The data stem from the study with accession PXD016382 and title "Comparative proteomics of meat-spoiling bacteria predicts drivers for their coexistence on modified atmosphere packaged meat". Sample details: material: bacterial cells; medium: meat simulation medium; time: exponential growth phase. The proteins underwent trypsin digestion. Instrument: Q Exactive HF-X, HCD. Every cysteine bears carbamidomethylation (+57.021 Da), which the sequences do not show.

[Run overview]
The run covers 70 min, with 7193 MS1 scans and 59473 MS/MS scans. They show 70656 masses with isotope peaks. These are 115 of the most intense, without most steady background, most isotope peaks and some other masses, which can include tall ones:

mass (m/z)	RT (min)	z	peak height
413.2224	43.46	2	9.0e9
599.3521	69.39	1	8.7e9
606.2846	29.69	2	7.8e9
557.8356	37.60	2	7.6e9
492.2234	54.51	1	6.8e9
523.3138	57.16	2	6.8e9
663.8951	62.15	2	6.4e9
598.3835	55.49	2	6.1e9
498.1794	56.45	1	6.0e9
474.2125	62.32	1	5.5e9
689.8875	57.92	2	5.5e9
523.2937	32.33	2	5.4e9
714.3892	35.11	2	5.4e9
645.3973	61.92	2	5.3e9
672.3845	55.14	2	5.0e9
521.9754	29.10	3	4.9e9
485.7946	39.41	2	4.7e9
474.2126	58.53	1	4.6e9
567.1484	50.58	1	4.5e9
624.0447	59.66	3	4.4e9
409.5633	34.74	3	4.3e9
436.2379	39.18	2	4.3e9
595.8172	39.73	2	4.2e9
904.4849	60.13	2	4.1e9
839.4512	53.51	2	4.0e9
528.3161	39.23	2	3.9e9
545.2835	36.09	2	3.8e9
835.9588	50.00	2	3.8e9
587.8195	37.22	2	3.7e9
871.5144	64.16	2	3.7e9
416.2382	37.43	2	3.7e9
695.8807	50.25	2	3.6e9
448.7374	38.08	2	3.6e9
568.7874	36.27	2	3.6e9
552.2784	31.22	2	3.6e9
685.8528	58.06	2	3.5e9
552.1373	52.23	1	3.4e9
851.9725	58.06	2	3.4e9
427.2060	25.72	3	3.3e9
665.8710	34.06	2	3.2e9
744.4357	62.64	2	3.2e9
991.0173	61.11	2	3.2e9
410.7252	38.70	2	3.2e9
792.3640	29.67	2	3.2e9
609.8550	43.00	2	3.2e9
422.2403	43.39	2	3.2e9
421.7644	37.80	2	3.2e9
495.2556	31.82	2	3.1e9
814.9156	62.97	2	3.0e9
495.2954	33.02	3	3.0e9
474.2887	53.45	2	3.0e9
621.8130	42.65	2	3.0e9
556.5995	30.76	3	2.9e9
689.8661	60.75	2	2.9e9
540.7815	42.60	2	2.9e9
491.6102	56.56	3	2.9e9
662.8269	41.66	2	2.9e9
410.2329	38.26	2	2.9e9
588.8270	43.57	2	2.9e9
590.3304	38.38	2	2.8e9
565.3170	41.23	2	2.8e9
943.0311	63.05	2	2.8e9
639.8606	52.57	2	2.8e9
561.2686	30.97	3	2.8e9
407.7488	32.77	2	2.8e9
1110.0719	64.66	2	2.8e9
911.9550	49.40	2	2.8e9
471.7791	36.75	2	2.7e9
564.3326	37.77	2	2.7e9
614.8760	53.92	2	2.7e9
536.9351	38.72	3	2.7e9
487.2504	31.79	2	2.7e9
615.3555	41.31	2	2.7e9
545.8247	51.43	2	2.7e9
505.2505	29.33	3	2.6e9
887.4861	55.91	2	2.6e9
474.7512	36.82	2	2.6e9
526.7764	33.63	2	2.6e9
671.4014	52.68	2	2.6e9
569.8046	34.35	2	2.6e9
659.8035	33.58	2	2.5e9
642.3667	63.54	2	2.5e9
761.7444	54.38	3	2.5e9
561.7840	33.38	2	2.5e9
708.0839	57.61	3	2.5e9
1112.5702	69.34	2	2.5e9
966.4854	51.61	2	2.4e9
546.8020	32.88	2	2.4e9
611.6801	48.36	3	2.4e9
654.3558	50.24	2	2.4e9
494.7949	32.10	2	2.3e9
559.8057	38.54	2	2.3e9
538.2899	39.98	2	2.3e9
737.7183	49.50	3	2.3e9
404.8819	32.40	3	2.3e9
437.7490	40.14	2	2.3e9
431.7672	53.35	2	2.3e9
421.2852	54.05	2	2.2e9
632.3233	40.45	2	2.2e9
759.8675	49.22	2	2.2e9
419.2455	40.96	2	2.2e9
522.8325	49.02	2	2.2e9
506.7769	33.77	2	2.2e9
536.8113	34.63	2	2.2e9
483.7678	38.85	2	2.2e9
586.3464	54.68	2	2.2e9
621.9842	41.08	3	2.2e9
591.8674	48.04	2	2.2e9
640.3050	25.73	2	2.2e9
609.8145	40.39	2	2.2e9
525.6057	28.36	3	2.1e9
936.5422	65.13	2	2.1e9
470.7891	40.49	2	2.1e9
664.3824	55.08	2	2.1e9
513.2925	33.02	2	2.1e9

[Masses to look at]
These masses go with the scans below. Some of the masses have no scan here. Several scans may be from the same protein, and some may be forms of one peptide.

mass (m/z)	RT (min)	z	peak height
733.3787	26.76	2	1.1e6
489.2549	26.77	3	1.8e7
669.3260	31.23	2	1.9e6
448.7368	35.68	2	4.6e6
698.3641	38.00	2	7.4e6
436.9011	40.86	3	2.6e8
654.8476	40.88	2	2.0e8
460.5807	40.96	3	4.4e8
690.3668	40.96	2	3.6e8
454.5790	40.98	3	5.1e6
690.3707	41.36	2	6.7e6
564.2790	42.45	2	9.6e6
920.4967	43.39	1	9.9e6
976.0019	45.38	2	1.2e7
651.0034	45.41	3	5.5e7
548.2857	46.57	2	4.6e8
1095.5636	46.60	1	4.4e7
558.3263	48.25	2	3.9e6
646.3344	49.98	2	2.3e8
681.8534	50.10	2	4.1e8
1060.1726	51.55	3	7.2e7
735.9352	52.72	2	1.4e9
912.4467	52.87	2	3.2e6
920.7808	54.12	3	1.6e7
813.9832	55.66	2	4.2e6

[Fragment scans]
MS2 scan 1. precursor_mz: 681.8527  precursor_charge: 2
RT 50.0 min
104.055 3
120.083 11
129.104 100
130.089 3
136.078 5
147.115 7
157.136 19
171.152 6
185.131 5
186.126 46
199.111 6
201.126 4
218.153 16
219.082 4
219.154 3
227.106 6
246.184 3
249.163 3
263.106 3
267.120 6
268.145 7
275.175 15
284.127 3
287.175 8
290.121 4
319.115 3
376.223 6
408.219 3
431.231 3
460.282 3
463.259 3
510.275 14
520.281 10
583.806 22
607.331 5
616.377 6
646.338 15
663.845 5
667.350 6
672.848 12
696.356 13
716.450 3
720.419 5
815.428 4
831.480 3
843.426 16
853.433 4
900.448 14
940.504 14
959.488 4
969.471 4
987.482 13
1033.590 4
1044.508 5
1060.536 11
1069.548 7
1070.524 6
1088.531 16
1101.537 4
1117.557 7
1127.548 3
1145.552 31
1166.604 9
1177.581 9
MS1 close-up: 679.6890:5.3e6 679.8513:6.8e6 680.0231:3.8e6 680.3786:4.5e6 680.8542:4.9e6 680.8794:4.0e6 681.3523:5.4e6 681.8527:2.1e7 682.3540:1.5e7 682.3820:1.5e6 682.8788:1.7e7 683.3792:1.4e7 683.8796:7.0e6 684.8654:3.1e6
Interpreted peaks: y2 (218.153); y3 (275.175); y4 (376.223); y5 (463.259); y6 (520.281); y7 (667.350); y8 (853.433); b2 (268.145); b4 (510.275); b5 (696.356); b6 (843.426); b7 (900.448); b8 (987.482); b9 (1088.531); b10 (1145.552); y2-NH3 (201.126); b8-H2O (969.471); b9-H2O (1070.524); b10-H2O (1127.548); a6 (815.428); a8 (959.488); a9 (1060.536); a10 (1117.557); precursor-H2O++ (672.848); internal-TGK (287.175); immonium F (120.083)
Call: [Gln->pyro-Glu]-QRIEWFGSTGKA
Match confidence: very high
From: Fructose-1,6-bisphosphate aldolase, class II (fba, A0A2R7ZQQ4)

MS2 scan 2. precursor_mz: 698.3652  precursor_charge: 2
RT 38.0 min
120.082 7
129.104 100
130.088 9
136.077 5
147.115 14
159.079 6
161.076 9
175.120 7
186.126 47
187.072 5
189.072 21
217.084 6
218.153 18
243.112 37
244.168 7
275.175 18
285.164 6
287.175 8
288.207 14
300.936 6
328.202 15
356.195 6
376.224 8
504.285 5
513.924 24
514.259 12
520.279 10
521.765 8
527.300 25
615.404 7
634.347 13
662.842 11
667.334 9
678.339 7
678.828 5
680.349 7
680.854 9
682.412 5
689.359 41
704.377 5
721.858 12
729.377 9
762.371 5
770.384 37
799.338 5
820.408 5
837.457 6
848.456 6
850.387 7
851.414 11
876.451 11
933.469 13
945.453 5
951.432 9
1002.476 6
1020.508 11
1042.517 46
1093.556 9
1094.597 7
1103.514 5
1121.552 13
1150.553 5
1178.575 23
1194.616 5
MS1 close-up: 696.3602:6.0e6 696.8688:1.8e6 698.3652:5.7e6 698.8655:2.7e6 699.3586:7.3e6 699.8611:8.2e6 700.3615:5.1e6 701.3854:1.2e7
Against scan 1, the neutral mass is about 33.02 Da heavier. The peaks in common include that scan's y2, y3, y4 and y6. Shifted by that mass: that scan's b5 to 729.377, b6 to 876.451, b7 to 933.469, b8 to 1020.508, b9 to 1121.552.
Interpreted peaks: y2 (218.153); y3 (275.175); y4 (376.224); y6 (520.279); b4 (527.300); b5 (729.377); b6 (876.451); b7 (933.469); b8 (1020.508); b9 (1121.552); b10 (1178.575); y8-H2O (851.414); a6 (848.456); a9 (1093.556); precursor-H2O++ (689.359); internal-TGK (287.175); immonium F (120.082)
Call: QRIEW[Oxidation]FGSTGKA
Match confidence: high
From: Fructose-1,6-bisphosphate aldolase, class II (fba, A0A2R7ZQQ4)

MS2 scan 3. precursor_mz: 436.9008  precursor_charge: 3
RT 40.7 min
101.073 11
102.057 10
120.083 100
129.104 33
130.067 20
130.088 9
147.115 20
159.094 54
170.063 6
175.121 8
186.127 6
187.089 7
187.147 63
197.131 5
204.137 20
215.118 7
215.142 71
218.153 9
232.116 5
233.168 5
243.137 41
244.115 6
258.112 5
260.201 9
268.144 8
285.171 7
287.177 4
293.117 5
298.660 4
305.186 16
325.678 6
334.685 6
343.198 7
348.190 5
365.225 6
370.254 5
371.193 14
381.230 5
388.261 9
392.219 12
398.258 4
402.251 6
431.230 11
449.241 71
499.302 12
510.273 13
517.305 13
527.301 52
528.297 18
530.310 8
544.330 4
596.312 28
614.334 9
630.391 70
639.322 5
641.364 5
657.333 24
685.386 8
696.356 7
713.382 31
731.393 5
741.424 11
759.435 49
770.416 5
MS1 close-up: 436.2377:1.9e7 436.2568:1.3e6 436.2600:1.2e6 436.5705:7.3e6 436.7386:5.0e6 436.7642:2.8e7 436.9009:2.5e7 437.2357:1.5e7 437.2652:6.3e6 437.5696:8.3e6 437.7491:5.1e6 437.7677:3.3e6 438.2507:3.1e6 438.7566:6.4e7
Interpreted peaks: y1 (147.115); y2 (204.137); y3 (305.186); y4 (392.219); y5 (449.241); y6 (596.312); y6++ (298.660); b2 (285.171); b3 (398.258); b4 (527.301); b5 (713.382); y1-H2O (129.104); y1-NH3 (130.088); y2-H2O (186.127); y3-H2O (287.177); y5-H2O (431.230); b2-NH3 (268.144); b3-NH3 (381.230); b4-NH3 (510.273); b5-NH3 (696.356); b5-H2O++ (348.190); a1 (101.073); a4 (499.302); a5 (685.386); internal-IE-CO (215.142); internal-IE (243.137); immonium E (102.057); immonium F (120.083); immonium W (159.094)
Call: QRIEWFGSTGK
Match confidence: very high
From: Fructose-1,6-bisphosphate aldolase, class II (fba, A0A2R7ZQQ4)

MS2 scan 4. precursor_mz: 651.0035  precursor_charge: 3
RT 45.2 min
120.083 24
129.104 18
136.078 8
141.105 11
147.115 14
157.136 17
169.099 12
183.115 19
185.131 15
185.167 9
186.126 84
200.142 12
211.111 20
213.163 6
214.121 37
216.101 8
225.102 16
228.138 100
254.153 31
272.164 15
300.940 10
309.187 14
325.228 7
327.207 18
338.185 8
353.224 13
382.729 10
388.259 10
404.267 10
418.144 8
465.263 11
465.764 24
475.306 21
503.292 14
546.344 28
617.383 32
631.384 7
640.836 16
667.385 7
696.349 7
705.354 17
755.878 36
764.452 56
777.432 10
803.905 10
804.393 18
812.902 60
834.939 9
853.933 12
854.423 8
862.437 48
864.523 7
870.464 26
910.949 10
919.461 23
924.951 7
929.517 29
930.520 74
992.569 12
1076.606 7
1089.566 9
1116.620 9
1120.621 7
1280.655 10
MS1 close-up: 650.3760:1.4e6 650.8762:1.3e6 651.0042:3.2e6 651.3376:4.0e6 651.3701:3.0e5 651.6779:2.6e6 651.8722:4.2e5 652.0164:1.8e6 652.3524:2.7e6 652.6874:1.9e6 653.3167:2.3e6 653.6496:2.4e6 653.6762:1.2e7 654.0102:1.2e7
Interpreted peaks: y1 (147.115); y3 (404.267); y4 (475.306); y5 (546.344); y6 (617.383); y7 (764.452); y7++ (382.729); y9 (992.569); y10 (1120.621); y11 (1280.655); y11++ (640.836); y12++ (705.354); y13++ (755.878); y14++ (812.902); y15++ (862.437); y16++ (919.461); b2 (228.138); b3 (327.207); y1-H2O (129.104); y12-H2O++ (696.349); y14-H2O++ (803.905); y14-NH3++ (804.393); y15-NH3++ (853.933); y16-NH3++ (910.949); b2-NH3 (211.111); a2 (200.142); internal-NV-CO (186.126); internal-NV (214.121); internal-NT (216.101); internal-ECQ (418.144); immonium F (120.083)
Call: INVNTECQEVFAAATRK
Match confidence: very high
From: Fructose-1,6-bisphosphate aldolase, class II (fba, A0A2R7ZQQ4)

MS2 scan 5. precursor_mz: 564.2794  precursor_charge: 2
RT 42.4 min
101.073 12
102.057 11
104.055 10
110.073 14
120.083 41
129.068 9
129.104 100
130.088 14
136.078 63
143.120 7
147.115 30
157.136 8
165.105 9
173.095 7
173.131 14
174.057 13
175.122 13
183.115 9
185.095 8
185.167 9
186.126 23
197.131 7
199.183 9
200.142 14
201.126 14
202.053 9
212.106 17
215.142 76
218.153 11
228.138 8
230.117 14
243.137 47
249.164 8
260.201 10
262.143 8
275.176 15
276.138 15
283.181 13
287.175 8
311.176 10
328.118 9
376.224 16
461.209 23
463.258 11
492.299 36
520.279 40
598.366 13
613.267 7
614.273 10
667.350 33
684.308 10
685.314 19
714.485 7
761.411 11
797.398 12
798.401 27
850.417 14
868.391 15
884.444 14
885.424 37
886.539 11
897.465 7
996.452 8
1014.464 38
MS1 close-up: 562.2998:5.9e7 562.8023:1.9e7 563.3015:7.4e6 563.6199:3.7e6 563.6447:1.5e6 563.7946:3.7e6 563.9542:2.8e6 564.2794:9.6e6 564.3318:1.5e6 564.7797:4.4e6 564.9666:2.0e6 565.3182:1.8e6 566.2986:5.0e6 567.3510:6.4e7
Relative to scan 1, the neutral mass is about 235.15 Da lighter. Shared peaks include scan 1's y2, y3, y4, y5, y6 and y7. Moved by the same mass: scan 1's b5 to 461.209 (b3 here).
Interpreted peaks: y2 (218.153); y3 (275.176); y4 (376.224); y5 (463.258); y6 (520.279); y7 (667.350); y8 (885.424); y9 (1014.464); b2 (243.137); b3 (461.209); y2-H2O (200.142); y2-NH3 (201.126); y8-NH3 (868.391); y9-H2O (996.452); a2 (215.142); internal-TGK (287.175); immonium E (102.057); immonium F (120.083)
Call: IEW[Dioxidation]FGSTGKA
Match confidence: high
From: Fructose-1,6-bisphosphate aldolase, class II (fba, A0A2R7ZQQ4)

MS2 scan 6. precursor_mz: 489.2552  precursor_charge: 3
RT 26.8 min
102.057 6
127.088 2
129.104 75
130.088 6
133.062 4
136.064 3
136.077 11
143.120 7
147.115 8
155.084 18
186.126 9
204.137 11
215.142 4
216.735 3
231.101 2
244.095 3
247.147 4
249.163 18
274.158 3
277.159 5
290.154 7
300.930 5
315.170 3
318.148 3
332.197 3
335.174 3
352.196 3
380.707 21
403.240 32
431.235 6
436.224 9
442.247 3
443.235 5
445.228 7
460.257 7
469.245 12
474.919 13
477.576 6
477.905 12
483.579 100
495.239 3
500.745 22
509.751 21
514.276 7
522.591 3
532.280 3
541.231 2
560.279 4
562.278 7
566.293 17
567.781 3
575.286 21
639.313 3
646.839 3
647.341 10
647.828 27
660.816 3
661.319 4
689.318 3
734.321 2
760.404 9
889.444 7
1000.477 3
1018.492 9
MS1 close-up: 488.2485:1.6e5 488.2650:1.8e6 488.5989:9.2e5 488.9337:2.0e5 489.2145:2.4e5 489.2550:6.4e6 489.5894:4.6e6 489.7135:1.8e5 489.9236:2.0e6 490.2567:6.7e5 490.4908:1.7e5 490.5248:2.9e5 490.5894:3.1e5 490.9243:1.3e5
Interpreted peaks: y1 (147.115); y2 (204.137); y3 (332.197); y4 (460.257); y5 (575.286); y6++ (352.196); y7 (760.404); y7++ (380.707); y8 (889.444); y8++ (445.228); y9 (1018.492); y9++ (509.751); y10++ (566.293); y11++ (647.828); b2 (335.174); b9++ (567.781); y1-H2O (129.104); y1-NH3 (130.088); y2-H2O (186.126); y3-NH3 (315.170); y4-H2O (442.247); y4-NH3 (443.235); y8-H2O++ (436.224); y9-H2O (1000.477); y9-H2O++ (500.745); y11-NH3++ (639.313); b2-NH3 (318.148); b3-NH3 (431.235); b4-NH3 (560.279); b5-NH3 (689.318); b8-NH3++ (495.239); precursor-NH3+++ (483.579); internal-DQ (244.095); internal-YI-CO (249.163); internal-YI (277.159); immonium E (102.057); immonium Y (136.077)
Call: [Carbamyl]-KYIEEGKDQQGK
Match confidence: high
From: Fructose-1,6-bisphosphate aldolase, class II (fba, A0A2R7ZQQ4)

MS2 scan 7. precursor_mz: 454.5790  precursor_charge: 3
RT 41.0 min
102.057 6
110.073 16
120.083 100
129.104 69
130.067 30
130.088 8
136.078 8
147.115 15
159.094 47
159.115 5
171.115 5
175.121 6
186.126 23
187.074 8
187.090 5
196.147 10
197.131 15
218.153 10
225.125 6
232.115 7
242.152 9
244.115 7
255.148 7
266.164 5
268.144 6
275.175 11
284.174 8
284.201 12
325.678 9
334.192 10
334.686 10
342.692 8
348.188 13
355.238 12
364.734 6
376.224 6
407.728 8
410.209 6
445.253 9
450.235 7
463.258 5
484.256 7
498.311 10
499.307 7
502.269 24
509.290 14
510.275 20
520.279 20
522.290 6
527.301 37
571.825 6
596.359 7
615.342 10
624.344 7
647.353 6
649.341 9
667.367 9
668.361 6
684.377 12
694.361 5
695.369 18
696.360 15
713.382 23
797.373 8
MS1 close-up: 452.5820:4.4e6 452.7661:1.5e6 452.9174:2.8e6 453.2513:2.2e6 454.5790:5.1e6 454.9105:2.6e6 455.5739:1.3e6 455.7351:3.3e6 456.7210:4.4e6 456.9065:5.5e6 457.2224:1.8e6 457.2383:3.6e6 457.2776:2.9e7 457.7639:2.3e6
Interpreted peaks: no assignments
Call: none found

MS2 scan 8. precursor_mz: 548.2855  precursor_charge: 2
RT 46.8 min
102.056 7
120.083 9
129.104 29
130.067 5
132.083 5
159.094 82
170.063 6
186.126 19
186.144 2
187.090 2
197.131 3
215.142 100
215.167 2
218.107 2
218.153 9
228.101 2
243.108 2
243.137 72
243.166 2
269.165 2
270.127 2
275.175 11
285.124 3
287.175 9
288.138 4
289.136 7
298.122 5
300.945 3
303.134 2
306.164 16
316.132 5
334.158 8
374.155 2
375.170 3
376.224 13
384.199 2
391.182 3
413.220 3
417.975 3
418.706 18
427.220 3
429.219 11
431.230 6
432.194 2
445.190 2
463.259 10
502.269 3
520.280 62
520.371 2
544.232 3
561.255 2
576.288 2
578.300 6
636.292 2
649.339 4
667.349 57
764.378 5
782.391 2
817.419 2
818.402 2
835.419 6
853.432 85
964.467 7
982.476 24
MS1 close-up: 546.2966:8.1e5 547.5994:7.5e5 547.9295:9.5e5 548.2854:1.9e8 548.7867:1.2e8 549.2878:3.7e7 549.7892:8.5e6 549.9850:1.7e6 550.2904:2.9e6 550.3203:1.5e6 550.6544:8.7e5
Against scan 5, this peptide measures about 31.99 Da lighter. Shared peaks include scan 5's b2, y2, y3, y4, y5, y6 and y7. Moved by the same mass: that scan's b3 to 429.219, y8 to 853.432, y9 to 982.476.
Interpreted peaks: y2 (218.153); y3 (275.175); y4 (376.224); y5 (463.259); y6 (520.280); y7 (667.349); y8 (853.432); y8++ (427.220); y9 (982.476); b2 (243.137); b3 (429.219); b4 (576.288); y6-H2O (502.269); y7-H2O (649.339); y8-H2O (835.419); y8-NH3++ (418.706); y9-H2O (964.467); a2 (215.142); internal-GK (186.126); internal-TGK-H2O (269.165); internal-TGK (287.175); internal-EW-CO (288.138); internal-EW-H2O (298.122); internal-GSTG (303.134); internal-WF-CO (306.164); internal-EW (316.132); internal-WF (334.158); internal-WFG (391.182); immonium E (102.056); immonium F (120.083); immonium W (159.094)
Call: IEWFGSTGKA
Match confidence: very high
From: Fructose-1,6-bisphosphate aldolase, class II (fba, A0A2R7ZQQ4)

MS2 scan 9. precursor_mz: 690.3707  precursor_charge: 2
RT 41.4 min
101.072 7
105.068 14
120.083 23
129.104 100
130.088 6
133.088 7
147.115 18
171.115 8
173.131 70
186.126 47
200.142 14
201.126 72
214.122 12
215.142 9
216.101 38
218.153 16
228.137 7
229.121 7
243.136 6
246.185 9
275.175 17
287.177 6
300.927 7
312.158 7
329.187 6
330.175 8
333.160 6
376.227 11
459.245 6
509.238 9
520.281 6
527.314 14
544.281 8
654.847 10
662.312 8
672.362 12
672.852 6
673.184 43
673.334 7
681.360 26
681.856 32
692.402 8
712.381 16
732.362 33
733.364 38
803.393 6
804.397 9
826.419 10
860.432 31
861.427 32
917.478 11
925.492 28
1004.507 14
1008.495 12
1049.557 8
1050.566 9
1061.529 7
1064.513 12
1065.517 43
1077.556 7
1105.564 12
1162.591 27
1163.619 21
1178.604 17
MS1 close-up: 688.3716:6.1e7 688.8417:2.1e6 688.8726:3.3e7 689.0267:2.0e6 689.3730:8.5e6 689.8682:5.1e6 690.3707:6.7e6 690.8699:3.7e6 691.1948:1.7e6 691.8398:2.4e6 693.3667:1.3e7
Relative to scan 2, this peptide measures about 15.99 Da lighter. Shared peaks include scan 2's y2, y3, y4 and y6. Shifted by that mass: that scan's b7 to 917.478, b8 to 1004.507, b9 to 1105.564, b10 to 1162.591.
Interpreted peaks: y2 (218.153); y3 (275.175); y4 (376.227); y6 (520.281); b7 (917.478); b7++ (459.245); b8 (1004.507); b9 (1105.564); b10 (1162.591); y2-H2O (200.142); y2-NH3 (201.126); y10-H2O (1077.556); b9-H2O++ (544.281); a1 (101.072); precursor-H2O++ (681.360); precursor-NH3++ (681.856); internal-TGK (287.177); immonium F (120.083)
Call: QRIEWFGSTGKA
Match confidence: high
From: Fructose-1,6-bisphosphate aldolase, class II (fba, A0A2R7ZQQ4)

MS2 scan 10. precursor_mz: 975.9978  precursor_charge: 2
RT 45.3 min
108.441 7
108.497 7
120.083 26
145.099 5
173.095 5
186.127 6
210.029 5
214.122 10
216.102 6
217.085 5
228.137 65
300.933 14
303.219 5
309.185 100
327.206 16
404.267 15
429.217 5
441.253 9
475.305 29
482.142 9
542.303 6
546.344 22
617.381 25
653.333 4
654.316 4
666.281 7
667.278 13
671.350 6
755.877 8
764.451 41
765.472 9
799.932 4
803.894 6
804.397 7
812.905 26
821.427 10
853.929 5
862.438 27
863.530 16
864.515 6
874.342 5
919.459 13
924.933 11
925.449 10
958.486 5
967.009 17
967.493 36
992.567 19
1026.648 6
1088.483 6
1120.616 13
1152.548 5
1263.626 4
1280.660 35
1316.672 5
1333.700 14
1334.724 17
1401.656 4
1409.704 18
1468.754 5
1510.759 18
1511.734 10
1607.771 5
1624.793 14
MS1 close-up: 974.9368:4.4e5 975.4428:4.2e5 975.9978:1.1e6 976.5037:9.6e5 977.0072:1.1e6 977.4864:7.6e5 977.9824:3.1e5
The same neutral mass as scan 4, in a different charge state and at about the same time. Recurring here: scan 4's y6, y7, y9, y11, y13++, y14++, y15++ and y16++.
Interpreted peaks: y2 (303.219); y3 (404.267); y4 (475.305); y5 (546.344); y6 (617.381); y7 (764.451); y8 (863.530); y9 (992.567); y11 (1280.660); y12 (1409.704); y13 (1510.759); y13++ (755.877); y14 (1624.793); y14++ (812.905); y15++ (862.438); y16++ (919.459); b2 (228.137); b3 (327.206); b4 (441.253); b5 (542.303); b6 (671.350); b9 (1088.483); y11-NH3 (1263.626); y14-NH3 (1607.771); y14-H2O++ (803.894); y14-NH3++ (804.397); y15-NH3++ (853.929); b6-H2O (653.333); b6-NH3 (654.316); precursor-NH3++ (967.493); internal-AT-CO (145.099); internal-AT (173.095); internal-NV-CO (186.127); internal-NV (214.122); internal-NT (216.102); internal-NVNT (429.217); immonium F (120.083)
Call: INVNTECQEVFAAATRK
Match confidence: high
From: Fructose-1,6-bisphosphate aldolase, class II (fba, A0A2R7ZQQ4)

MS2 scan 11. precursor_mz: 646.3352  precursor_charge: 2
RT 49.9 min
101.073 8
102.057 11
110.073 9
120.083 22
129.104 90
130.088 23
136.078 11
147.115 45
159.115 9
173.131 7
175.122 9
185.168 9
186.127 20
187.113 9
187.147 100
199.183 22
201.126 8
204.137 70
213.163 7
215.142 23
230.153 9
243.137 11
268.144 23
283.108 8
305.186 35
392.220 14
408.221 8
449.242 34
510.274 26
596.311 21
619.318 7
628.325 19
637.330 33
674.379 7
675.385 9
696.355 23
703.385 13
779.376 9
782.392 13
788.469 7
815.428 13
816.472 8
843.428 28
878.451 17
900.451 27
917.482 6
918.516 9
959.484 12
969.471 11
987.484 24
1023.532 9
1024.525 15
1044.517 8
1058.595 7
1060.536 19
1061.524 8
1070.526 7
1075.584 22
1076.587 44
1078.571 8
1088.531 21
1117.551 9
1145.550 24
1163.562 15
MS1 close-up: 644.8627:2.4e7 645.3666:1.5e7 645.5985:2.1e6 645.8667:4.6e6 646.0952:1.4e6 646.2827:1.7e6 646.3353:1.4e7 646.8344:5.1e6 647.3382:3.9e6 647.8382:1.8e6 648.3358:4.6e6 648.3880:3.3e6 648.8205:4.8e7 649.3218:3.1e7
Compared with scan 3, the neutral mass is about 17.02 Da lighter. Shared peaks include that scan's y1, y2, y3, y4, y5 and y6. Shifted by that mass: scan 3's b2 to 268.144, b4 to 510.274, b5 to 696.355.
Interpreted peaks: y1 (147.115); y2 (204.137); y3 (305.186); y4 (392.220); y5 (449.242); y6 (596.311); y7 (782.392); y9 (1024.525); b2 (268.144); b4 (510.274); b5 (696.355); b6 (843.428); b7 (900.451); b8 (987.484); b9 (1088.531); b10 (1145.550); y1-H2O (129.104); y1-NH3 (130.088); y2-H2O (186.127); y2-NH3 (187.113); b8-H2O (969.471); b9-H2O (1070.526); a6 (815.428); a8 (959.484); a9 (1060.536); a10 (1117.551); precursor-H2O++ (637.330); internal-IE-CO (215.142); internal-IE (243.137); immonium Q (101.073); immonium E (102.057); immonium F (120.083)
Call: [Gln->pyro-Glu]-QRIEWFGSTGK
Match confidence: very high
From: Fructose-1,6-bisphosphate aldolase, class II (fba, A0A2R7ZQQ4)

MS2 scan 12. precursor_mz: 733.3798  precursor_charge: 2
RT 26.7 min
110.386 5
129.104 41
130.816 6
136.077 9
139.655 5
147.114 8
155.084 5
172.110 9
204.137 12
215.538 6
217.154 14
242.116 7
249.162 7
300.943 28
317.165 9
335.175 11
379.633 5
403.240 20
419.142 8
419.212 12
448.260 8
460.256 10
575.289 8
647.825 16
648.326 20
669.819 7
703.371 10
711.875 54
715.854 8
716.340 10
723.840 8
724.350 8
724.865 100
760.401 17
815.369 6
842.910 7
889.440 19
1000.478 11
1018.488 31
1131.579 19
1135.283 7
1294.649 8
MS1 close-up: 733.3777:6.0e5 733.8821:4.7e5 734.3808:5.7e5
Same neutral mass as scan 6, at another charge and at about the same time. Shared peaks include scan 6's y1, y2, y4, y5, y7, y8, y9 and y11++.
Interpreted peaks: y1 (147.114); y2 (204.137); y4 (460.256); y5 (575.289); y6 (703.371); y7 (760.401); y8 (889.440); y9 (1018.488); y10 (1131.579); y11 (1294.649); y11++ (647.825); b1 (172.110); b2 (335.175); b3 (448.260); y1-H2O (129.104); y9-H2O (1000.478); b2-H2O (317.165); precursor-NH3++ (724.865); immonium Y (136.077); y11++ isotope (648.326)
Call: [Carbamyl]-KYIEEGKDQQGK
Match confidence: high
From: Fructose-1,6-bisphosphate aldolase, class II (fba, A0A2R7ZQQ4)

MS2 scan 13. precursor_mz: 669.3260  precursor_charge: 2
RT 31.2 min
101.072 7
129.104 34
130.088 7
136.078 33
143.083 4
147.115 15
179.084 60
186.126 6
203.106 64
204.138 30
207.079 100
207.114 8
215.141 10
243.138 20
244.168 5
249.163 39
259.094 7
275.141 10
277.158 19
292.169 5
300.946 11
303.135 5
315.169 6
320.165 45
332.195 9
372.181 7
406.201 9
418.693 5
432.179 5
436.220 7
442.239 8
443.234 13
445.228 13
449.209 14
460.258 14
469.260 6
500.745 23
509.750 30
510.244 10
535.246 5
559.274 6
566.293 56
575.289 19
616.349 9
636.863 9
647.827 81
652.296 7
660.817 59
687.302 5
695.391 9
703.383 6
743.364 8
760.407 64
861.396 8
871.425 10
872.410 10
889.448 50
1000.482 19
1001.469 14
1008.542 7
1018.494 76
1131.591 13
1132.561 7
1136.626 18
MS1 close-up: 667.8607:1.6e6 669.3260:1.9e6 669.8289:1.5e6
Relative to scan 6, the neutral mass is about 128.11 Da lighter. Shared peaks include scan 6's y4, y5, y7, y8, y8++, y9, y9++ and y10++.
Interpreted peaks: y1 (147.115); y2 (204.138); y3 (332.195); y4 (460.258); y5 (575.289); y6 (703.383); y7 (760.407); y8 (889.448); y8++ (445.228); y9 (1018.494); y9++ (509.750); y10++ (566.293); b1 (207.079); b2 (320.165); b3 (449.209); y1-H2O (129.104); y1-NH3 (130.088); y2-H2O (186.126); y3-NH3 (315.169); y4-NH3 (443.234); y8-H2O++ (436.220); y9-H2O (1000.482); y9-NH3 (1001.469); y9-H2O++ (500.745); a1 (179.084); a2 (292.169); precursor-NH3++ (660.817); internal-IE-CO (215.141); internal-IE (243.138); internal-EE (259.094); internal-IEE (372.181); immonium Q (101.072); immonium Y (136.078)
Call: [Carbamyl]-YIEEGKDQQGK
Match confidence: moderate
From: Fructose-1,6-bisphosphate aldolase, class II (fba, A0A2R7ZQQ4), if the peptide is right

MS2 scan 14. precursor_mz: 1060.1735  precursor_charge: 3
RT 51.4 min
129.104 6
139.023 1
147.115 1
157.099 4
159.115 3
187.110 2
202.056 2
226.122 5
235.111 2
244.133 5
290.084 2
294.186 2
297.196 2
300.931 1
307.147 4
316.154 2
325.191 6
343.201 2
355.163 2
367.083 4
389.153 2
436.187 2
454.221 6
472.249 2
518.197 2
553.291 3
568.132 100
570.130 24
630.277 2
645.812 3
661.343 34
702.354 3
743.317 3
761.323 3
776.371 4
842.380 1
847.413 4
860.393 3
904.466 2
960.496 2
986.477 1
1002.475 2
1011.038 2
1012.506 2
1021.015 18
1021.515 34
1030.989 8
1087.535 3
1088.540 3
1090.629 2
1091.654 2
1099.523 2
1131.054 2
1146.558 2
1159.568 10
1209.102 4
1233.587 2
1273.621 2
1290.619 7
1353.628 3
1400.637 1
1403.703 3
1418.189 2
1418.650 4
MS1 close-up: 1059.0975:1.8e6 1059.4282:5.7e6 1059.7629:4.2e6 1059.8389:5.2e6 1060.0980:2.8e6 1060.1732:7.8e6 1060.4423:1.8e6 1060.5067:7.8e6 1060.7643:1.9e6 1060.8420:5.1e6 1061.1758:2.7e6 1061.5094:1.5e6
Interpreted peaks: y1 (147.115); y2 (307.147); y3 (436.187); y5 (661.343); y6 (776.371); y7 (847.413); y8 (960.496); y10 (1146.558); y11 (1233.587); y12 (1290.619); y12++ (645.812); y13 (1403.703); y13++ (702.354); y19++ (1002.475); y20++ (1030.989); y21++ (1087.535); y22++ (1131.054); y23++ (1159.568); y24++ (1209.102); y25++ (1273.621); y26++ (1353.628); b2 (157.099); b3 (244.133); b4 (343.201); b5 (472.249); b7 (761.323); b8 (860.393); b3-H2O (226.122); b4-H2O (325.191); b7-H2O (743.317); b8-H2O (842.380); b11-H2O (1099.523); a2 (129.104); internal-SVE (316.154); internal-VEC (389.153); internal-VECE (518.197)
Call: GVSVECEVGSIGGEEDGIIGSGELADPKECK via the M+1 peak
Match confidence: very high
From: Fructose-1,6-bisphosphate aldolase, class II (fba, A0A2R7ZQQ4)

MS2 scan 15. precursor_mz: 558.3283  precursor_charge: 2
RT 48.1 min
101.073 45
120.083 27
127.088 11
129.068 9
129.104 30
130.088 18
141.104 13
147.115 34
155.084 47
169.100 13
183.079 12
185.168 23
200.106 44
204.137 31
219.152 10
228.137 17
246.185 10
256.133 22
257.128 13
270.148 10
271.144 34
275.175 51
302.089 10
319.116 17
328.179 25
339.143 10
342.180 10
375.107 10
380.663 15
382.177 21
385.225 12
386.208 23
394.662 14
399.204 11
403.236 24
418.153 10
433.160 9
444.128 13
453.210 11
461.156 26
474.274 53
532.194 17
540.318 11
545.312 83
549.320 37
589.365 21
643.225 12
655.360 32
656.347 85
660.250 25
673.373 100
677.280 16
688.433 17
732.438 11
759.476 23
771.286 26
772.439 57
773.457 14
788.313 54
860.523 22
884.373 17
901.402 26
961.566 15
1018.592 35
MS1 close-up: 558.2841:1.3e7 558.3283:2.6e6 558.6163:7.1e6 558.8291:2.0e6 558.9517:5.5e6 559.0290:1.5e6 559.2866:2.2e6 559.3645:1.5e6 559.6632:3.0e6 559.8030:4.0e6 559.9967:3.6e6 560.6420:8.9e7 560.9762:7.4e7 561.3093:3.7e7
Interpreted peaks: y1 (147.115); y2 (246.185); y5 (589.365); y6 (688.433); y7 (759.476); y8 (860.523); y9 (961.566); y10 (1018.592); b2 (155.084); b3 (256.133); y1-H2O (129.104); y1-NH3 (130.088); a2 (127.088); a3 (228.137); precursor-H2O++ (549.320)
Call: PGTTAVTELVK
Match confidence: very high
From: Fructose-1,6-bisphosphate aldolase, class II (fba, A0A2R7ZQQ4)

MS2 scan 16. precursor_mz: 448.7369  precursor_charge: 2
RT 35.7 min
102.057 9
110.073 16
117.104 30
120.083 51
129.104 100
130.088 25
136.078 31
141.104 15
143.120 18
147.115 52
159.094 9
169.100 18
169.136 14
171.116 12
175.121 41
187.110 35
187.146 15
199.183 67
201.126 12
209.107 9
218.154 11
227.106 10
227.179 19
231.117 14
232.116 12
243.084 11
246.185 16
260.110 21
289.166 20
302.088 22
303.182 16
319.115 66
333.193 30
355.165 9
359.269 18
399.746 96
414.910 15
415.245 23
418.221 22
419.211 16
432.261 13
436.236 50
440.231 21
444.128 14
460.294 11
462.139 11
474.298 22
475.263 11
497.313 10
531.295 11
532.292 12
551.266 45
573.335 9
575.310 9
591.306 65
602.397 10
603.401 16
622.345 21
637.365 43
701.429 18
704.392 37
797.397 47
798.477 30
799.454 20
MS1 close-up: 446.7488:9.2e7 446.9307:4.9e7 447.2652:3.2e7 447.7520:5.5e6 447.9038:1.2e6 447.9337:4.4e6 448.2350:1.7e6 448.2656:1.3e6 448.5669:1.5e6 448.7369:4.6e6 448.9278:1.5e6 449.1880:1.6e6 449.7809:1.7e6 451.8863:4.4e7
Interpreted peaks: y1 (147.115); y2 (246.185); y3 (359.269); y4 (474.298); y5 (637.365); y6 (797.397); b2 (260.110); y1-H2O (129.104); y1-NH3 (130.088); a2 (232.116); immonium Y (136.078)
Call: VCYDLVK
Match confidence: very high
From: Fructose-1,6-bisphosphate aldolase, class II (fba, A0A2R7ZQQ4)

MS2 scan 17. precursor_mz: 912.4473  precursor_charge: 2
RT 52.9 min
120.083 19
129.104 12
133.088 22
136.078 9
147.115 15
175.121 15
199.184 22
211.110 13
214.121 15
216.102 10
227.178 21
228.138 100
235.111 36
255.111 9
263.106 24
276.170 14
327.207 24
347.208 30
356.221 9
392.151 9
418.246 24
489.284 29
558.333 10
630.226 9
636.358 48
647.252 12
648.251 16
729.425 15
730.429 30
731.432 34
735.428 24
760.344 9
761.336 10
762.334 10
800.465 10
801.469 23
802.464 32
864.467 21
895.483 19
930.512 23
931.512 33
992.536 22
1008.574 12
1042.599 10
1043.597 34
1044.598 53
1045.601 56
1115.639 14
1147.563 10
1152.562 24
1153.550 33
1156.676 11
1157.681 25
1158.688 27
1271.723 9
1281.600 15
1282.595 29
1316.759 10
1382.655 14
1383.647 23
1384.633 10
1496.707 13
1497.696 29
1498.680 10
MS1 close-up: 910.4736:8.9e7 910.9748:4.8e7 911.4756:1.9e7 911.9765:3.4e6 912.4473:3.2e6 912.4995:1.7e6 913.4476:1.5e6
Against scan 10, this peptide measures about 127.10 Da lighter. The peaks in common include scan 10's b2 and b3. Shifted by that mass: that scan's y14 to 1497.696 (y13 here).
Interpreted peaks: y1 (175.121); y2 (276.170); y3 (347.208); y4 (418.246); y5 (489.284); y6 (636.358); y7 (735.428); y8 (864.467); y9 (992.536); y10 (1152.562); y11 (1281.600); y12 (1382.655); y13 (1497.696); b2 (228.138); b3 (327.207); b2-NH3 (211.110); internal-AAA (214.121); immonium F (120.083); y12 isotope (1383.647)
Call: INVN[Deamidated]TECQEVFAAATR
Match confidence: high
From: Fructose-1,6-bisphosphate aldolase, class II (fba, A0A2R7ZQQ4)

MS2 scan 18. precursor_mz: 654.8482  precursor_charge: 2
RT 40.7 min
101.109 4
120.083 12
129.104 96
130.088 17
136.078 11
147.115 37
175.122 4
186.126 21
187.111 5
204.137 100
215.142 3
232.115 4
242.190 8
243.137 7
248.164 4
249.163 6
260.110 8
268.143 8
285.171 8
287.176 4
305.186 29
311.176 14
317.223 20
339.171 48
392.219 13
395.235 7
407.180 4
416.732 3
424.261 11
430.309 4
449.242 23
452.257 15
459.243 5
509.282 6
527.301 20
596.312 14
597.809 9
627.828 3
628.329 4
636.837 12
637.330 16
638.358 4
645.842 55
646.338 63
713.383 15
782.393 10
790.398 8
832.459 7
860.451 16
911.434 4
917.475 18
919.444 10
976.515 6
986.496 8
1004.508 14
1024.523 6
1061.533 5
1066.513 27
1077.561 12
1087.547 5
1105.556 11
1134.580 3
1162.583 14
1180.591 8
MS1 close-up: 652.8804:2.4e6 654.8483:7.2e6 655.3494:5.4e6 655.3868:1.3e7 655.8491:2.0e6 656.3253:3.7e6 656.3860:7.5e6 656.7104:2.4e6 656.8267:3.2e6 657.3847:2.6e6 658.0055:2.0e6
Same neutral mass as scan 3, at another charge and at about the same time. Recurring here: scan 3's b4, b5, y1, y2, y3, y4, y5 and y6.
Interpreted peaks: y1 (147.115); y2 (204.137); y3 (305.186); y4 (392.219); y5 (449.242); y6 (596.312); y7 (782.393); y8 (911.434); y9 (1024.523); b2 (285.171); b4 (527.301); b5 (713.383); b6 (860.451); b7 (917.475); b7++ (459.243); b8 (1004.508); b9 (1105.556); b10 (1162.583); y1-H2O (129.104); y1-NH3 (130.088); y2-H2O (186.126); y2-NH3 (187.111); y3-H2O (287.176); b2-NH3 (268.143); b8-H2O (986.496); b9-H2O (1087.547); a6 (832.459); a8 (976.515); a9 (1077.561); a10 (1134.580); precursor-H2O++ (645.842); precursor-NH3++ (646.338); internal-IE-CO (215.142); internal-IE (243.137); immonium K (101.109); immonium F (120.083)
Call: QRIEWFGSTGK
Match confidence: very high
From: Fructose-1,6-bisphosphate aldolase, class II (fba, A0A2R7ZQQ4)

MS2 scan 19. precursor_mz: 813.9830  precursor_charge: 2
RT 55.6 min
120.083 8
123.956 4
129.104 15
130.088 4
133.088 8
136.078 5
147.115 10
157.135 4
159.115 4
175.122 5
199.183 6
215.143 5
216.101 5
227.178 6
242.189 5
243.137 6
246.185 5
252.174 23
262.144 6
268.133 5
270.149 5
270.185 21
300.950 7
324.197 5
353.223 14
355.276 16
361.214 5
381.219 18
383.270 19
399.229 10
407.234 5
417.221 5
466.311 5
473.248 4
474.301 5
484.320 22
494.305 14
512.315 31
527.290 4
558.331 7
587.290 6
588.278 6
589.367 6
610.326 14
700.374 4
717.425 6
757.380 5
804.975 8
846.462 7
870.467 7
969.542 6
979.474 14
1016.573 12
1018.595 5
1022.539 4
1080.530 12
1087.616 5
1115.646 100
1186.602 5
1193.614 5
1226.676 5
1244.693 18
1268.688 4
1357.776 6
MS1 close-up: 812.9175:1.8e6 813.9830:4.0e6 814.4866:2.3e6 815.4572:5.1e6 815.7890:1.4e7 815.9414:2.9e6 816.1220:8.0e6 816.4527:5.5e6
Compared with scan 15, the neutral mass is about 511.31 Da heavier. Shared peaks include that scan's y1, y2, y5 and y10.
Interpreted peaks: y1 (147.115); y2 (246.185); y5 (589.367); y10 (1018.595); y11 (1115.646); y11++ (558.331); y12 (1244.693); y13 (1357.776); b2 (270.185); b3 (383.270); b4 (512.315); b12 (1268.688); y1-NH3 (130.088); y12-H2O (1226.676); b2-H2O (252.174); b4-H2O (494.305); a1 (129.104); a2 (242.189); a3 (355.276); a4 (484.320); precursor-H2O++ (804.975); internal-LL-CO (199.183); internal-LE-CO (215.143); internal-LL (227.178); internal-LE (243.137); internal-PGTTAV (527.290)
Call: [Formyl]-KLLEPGTTAVTELVK
Match confidence: low
Other contenders: K[Formyl]LLEPGTTAVTELVK (very low)
From: Fructose-1,6-bisphosphate aldolase, class II (fba, A0A2R7ZQQ4), if the peptide is right

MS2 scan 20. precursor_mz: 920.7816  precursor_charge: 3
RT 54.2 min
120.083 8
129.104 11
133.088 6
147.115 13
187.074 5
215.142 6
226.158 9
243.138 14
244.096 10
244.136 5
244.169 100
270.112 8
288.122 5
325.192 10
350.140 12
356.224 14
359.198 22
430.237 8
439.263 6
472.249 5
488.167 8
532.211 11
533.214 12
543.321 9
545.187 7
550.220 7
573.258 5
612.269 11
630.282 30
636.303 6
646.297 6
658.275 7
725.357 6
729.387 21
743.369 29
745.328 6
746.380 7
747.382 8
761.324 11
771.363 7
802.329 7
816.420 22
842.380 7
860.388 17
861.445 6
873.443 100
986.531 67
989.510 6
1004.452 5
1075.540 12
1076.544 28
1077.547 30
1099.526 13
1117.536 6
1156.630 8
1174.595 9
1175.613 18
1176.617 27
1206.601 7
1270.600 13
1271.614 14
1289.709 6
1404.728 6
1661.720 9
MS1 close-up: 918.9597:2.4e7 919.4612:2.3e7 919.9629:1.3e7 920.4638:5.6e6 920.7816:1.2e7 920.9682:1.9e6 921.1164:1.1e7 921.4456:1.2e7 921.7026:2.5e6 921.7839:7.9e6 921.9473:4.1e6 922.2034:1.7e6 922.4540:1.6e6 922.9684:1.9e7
Interpreted peaks: y1 (147.115); y2 (244.169); y3 (359.198); y4 (430.237); y5 (543.321); y7 (729.387); y8 (816.420); y9 (873.443); y10 (986.531); y12 (1156.630); b3 (244.136); b5 (472.249); b7 (761.324); b8 (860.388); b10 (1004.452); b11 (1117.536); b17 (1661.720); y2-H2O (226.158); b4-H2O (325.192); b8-H2O (842.380); b11-H2O (1099.526); a2 (129.104); internal-GE (187.074); internal-EL-CO (215.142); internal-EL (243.138); internal-GGE (244.096)
Call: GVSVECEVGSIGGEEDGIIGSGELADPK
Match confidence: very high
From: Fructose-1,6-bisphosphate aldolase, class II (fba, A0A2R7ZQQ4)

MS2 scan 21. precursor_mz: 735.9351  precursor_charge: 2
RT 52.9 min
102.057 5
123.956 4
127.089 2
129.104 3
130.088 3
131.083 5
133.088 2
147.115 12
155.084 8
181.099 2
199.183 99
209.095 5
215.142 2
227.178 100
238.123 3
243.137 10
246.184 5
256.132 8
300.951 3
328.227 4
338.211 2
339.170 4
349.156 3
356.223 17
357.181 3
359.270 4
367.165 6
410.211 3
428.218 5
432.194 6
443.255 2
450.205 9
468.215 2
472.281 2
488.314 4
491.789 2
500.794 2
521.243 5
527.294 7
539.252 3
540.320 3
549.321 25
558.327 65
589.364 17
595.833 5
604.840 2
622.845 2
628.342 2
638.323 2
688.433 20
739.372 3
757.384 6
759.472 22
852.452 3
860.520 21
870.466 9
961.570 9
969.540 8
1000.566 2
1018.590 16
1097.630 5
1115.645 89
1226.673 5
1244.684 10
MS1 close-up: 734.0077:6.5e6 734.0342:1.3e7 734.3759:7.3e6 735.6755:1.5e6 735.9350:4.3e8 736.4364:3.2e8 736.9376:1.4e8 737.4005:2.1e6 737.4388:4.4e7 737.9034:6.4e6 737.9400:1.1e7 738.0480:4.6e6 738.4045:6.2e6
Against scan 15, the neutral mass is about 355.21 Da heavier. The peaks in common include scan 15's y1, y2, y5, y6, y7, y8, y9 and y10.
Interpreted peaks: y1 (147.115); y2 (246.184); y3 (359.270); y4 (488.314); y5 (589.364); y6 (688.433); y7 (759.472); y8 (860.520); y9 (961.570); y10 (1018.590); y11 (1115.645); y11++ (558.327); y12 (1244.684); y12++ (622.845); b2 (227.178); b3 (356.223); y1-H2O (129.104); y1-NH3 (130.088); y9-H2O++ (472.281); y10-H2O++ (500.794); y11-H2O (1097.630); y11-H2O++ (549.321); y12-H2O (1226.673); b3-H2O (338.211); a2 (199.183); a3 (328.227); internal-PG-CO (127.089); internal-PG (155.084); internal-LE-CO (215.142); internal-PGT-H2O (238.123); internal-LE (243.137); internal-PGT (256.132); internal-PGTT (357.181); internal-PGTTA (428.218); internal-VTEL (443.255); immonium E (102.057)
Call: LLEPGTTAVTELVK
Match confidence: very high
From: Fructose-1,6-bisphosphate aldolase, class II (fba, A0A2R7ZQQ4)

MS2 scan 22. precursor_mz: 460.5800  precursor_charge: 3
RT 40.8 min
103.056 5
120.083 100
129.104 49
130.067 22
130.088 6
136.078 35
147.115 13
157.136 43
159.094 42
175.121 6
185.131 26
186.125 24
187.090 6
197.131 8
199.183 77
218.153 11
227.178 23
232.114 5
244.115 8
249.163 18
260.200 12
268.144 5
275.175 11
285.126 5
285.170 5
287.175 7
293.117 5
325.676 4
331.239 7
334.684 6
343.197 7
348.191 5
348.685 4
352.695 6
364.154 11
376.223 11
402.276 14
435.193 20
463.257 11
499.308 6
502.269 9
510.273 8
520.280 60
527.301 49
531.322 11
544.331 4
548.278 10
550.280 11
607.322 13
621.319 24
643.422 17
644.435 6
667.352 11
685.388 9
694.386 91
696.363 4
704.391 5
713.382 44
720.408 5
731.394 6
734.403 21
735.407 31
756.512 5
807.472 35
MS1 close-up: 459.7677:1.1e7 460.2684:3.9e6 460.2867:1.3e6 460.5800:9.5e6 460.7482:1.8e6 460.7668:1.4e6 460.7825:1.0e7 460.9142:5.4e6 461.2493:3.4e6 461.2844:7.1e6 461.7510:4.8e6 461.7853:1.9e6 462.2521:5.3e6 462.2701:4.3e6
Same neutral mass as scan 9, at another charge. Recurring here: scan 9's y2, y3, y4 and y6.
Interpreted peaks: y2 (218.153); y3 (275.175); y4 (376.223); y5 (463.257); y6 (520.280); y7 (667.352); y10++ (548.278); b2 (285.170); b4 (527.301); b5 (713.382); y6-H2O (502.269); b2-NH3 (268.144); b4-NH3 (510.273); b5-H2O++ (348.191); b5-NH3++ (348.685); a4 (499.308); a5 (685.388); internal-TGK (287.175); immonium F (120.083); immonium W (159.094)
Call: QRIEWFGSTGKA
Match confidence: very high
From: Fructose-1,6-bisphosphate aldolase, class II (fba, A0A2R7ZQQ4)

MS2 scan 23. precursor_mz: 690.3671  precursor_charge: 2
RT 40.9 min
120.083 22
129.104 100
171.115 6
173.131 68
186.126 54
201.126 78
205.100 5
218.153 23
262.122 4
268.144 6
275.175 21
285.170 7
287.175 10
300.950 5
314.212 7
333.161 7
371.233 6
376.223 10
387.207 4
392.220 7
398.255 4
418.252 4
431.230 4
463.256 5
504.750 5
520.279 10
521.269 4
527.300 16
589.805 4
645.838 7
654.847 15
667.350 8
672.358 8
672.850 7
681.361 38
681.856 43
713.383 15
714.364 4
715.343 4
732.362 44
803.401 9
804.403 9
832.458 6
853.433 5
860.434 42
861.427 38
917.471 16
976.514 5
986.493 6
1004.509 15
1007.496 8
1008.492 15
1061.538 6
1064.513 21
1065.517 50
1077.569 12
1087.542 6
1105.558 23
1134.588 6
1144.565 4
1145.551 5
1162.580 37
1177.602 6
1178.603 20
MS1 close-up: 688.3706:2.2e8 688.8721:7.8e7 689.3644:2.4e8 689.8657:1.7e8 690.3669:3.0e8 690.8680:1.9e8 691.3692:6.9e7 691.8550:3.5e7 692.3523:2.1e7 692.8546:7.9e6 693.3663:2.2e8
The same neutral mass as scan 22, at another charge and at about the same time. The peaks in common include that scan's b4, b5, y2, y3, y4, y5, y6 and y7.
Interpreted peaks: y2 (218.153); y3 (275.175); y4 (376.223); y5 (463.256); y6 (520.279); y7 (667.350); y8 (853.433); b2 (285.170); b3 (398.255); b4 (527.300); b5 (713.383); b7 (917.471); b8 (1004.509); b9 (1105.558); b10 (1162.580); b11++ (645.838); y2-NH3 (201.126); b2-NH3 (268.144); b8-H2O (986.493); b9-H2O (1087.542); b10-H2O (1144.565); b10-NH3 (1145.551); a8 (976.514); a10 (1134.588); precursor-H2O++ (681.361); precursor-NH3++ (681.856); internal-GK (186.126); internal-FG (205.100); internal-TGK (287.175); immonium F (120.083)
Call: QRIEWFGSTGKA
Match confidence: very high
From: Fructose-1,6-bisphosphate aldolase, class II (fba, A0A2R7ZQQ4)
Further peaks fit a co-eluting peptide: TVIGFGAPNEGTSK (2+), giving b3 (314.212); b4 (371.233); y4 (392.220); y7 (732.362); y8 (803.401); y10 (1007.496); y11 (1064.513); y12 (1177.602)

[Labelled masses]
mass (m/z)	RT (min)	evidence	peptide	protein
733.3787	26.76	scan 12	[Carbamyl]-KYIEEGKDQQGK	fba
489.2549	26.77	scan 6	[Carbamyl]-KYIEEGKDQQGK	fba
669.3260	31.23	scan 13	[Carbamyl]-YIEEGKDQQGK (uncertain)	fba, if the peptide is right
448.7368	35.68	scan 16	VCYDLVK	fba
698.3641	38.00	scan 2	QRIEW[Oxidation]FGSTGKA	fba
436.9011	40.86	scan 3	QRIEWFGSTGK	fba
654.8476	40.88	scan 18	QRIEWFGSTGK	fba
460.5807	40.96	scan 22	QRIEWFGSTGKA	fba
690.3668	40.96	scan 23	QRIEWFGSTGKA	fba
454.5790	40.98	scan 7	unassigned	-
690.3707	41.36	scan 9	QRIEWFGSTGKA	fba
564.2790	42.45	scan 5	IEW[Dioxidation]FGSTGKA	fba
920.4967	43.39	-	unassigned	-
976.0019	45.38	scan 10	INVNTECQEVFAAATRK	fba
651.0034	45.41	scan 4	INVNTECQEVFAAATRK	fba
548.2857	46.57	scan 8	IEWFGSTGKA	fba
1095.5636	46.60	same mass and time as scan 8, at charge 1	IEWFGSTGKA	fba
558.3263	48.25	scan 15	PGTTAVTELVK	fba
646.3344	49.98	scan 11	[Gln->pyro-Glu]-QRIEWFGSTGK	fba
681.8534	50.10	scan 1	[Gln->pyro-Glu]-QRIEWFGSTGKA	fba
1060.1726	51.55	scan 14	GVSVECEVGSIGGEEDGIIGSGELADPKECK via the M+1 peak	fba
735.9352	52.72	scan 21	LLEPGTTAVTELVK	fba
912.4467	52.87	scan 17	INVN[Deamidated]TECQEVFAAATR	fba
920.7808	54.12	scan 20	GVSVECEVGSIGGEEDGIIGSGELADPK	fba
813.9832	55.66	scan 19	[Formyl]-KLLEPGTTAVTELVK (uncertain)	fba, if the peptide is right

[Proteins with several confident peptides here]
- Scans 1, 2, 3, 4, 5, 6, 8, 9, 10, 11, 12, 14, 15, 16, 17, 18, 20, 21, 22 and 23: 11 peptides of Fructose-1,6-bisphosphate aldolase, class II (fba, A0A2R7ZQQ4). These scans cover residues 62-68, 130-160, 230-257 and 264-289 of its 289 residues. Scans 13 and 19 may belong here too.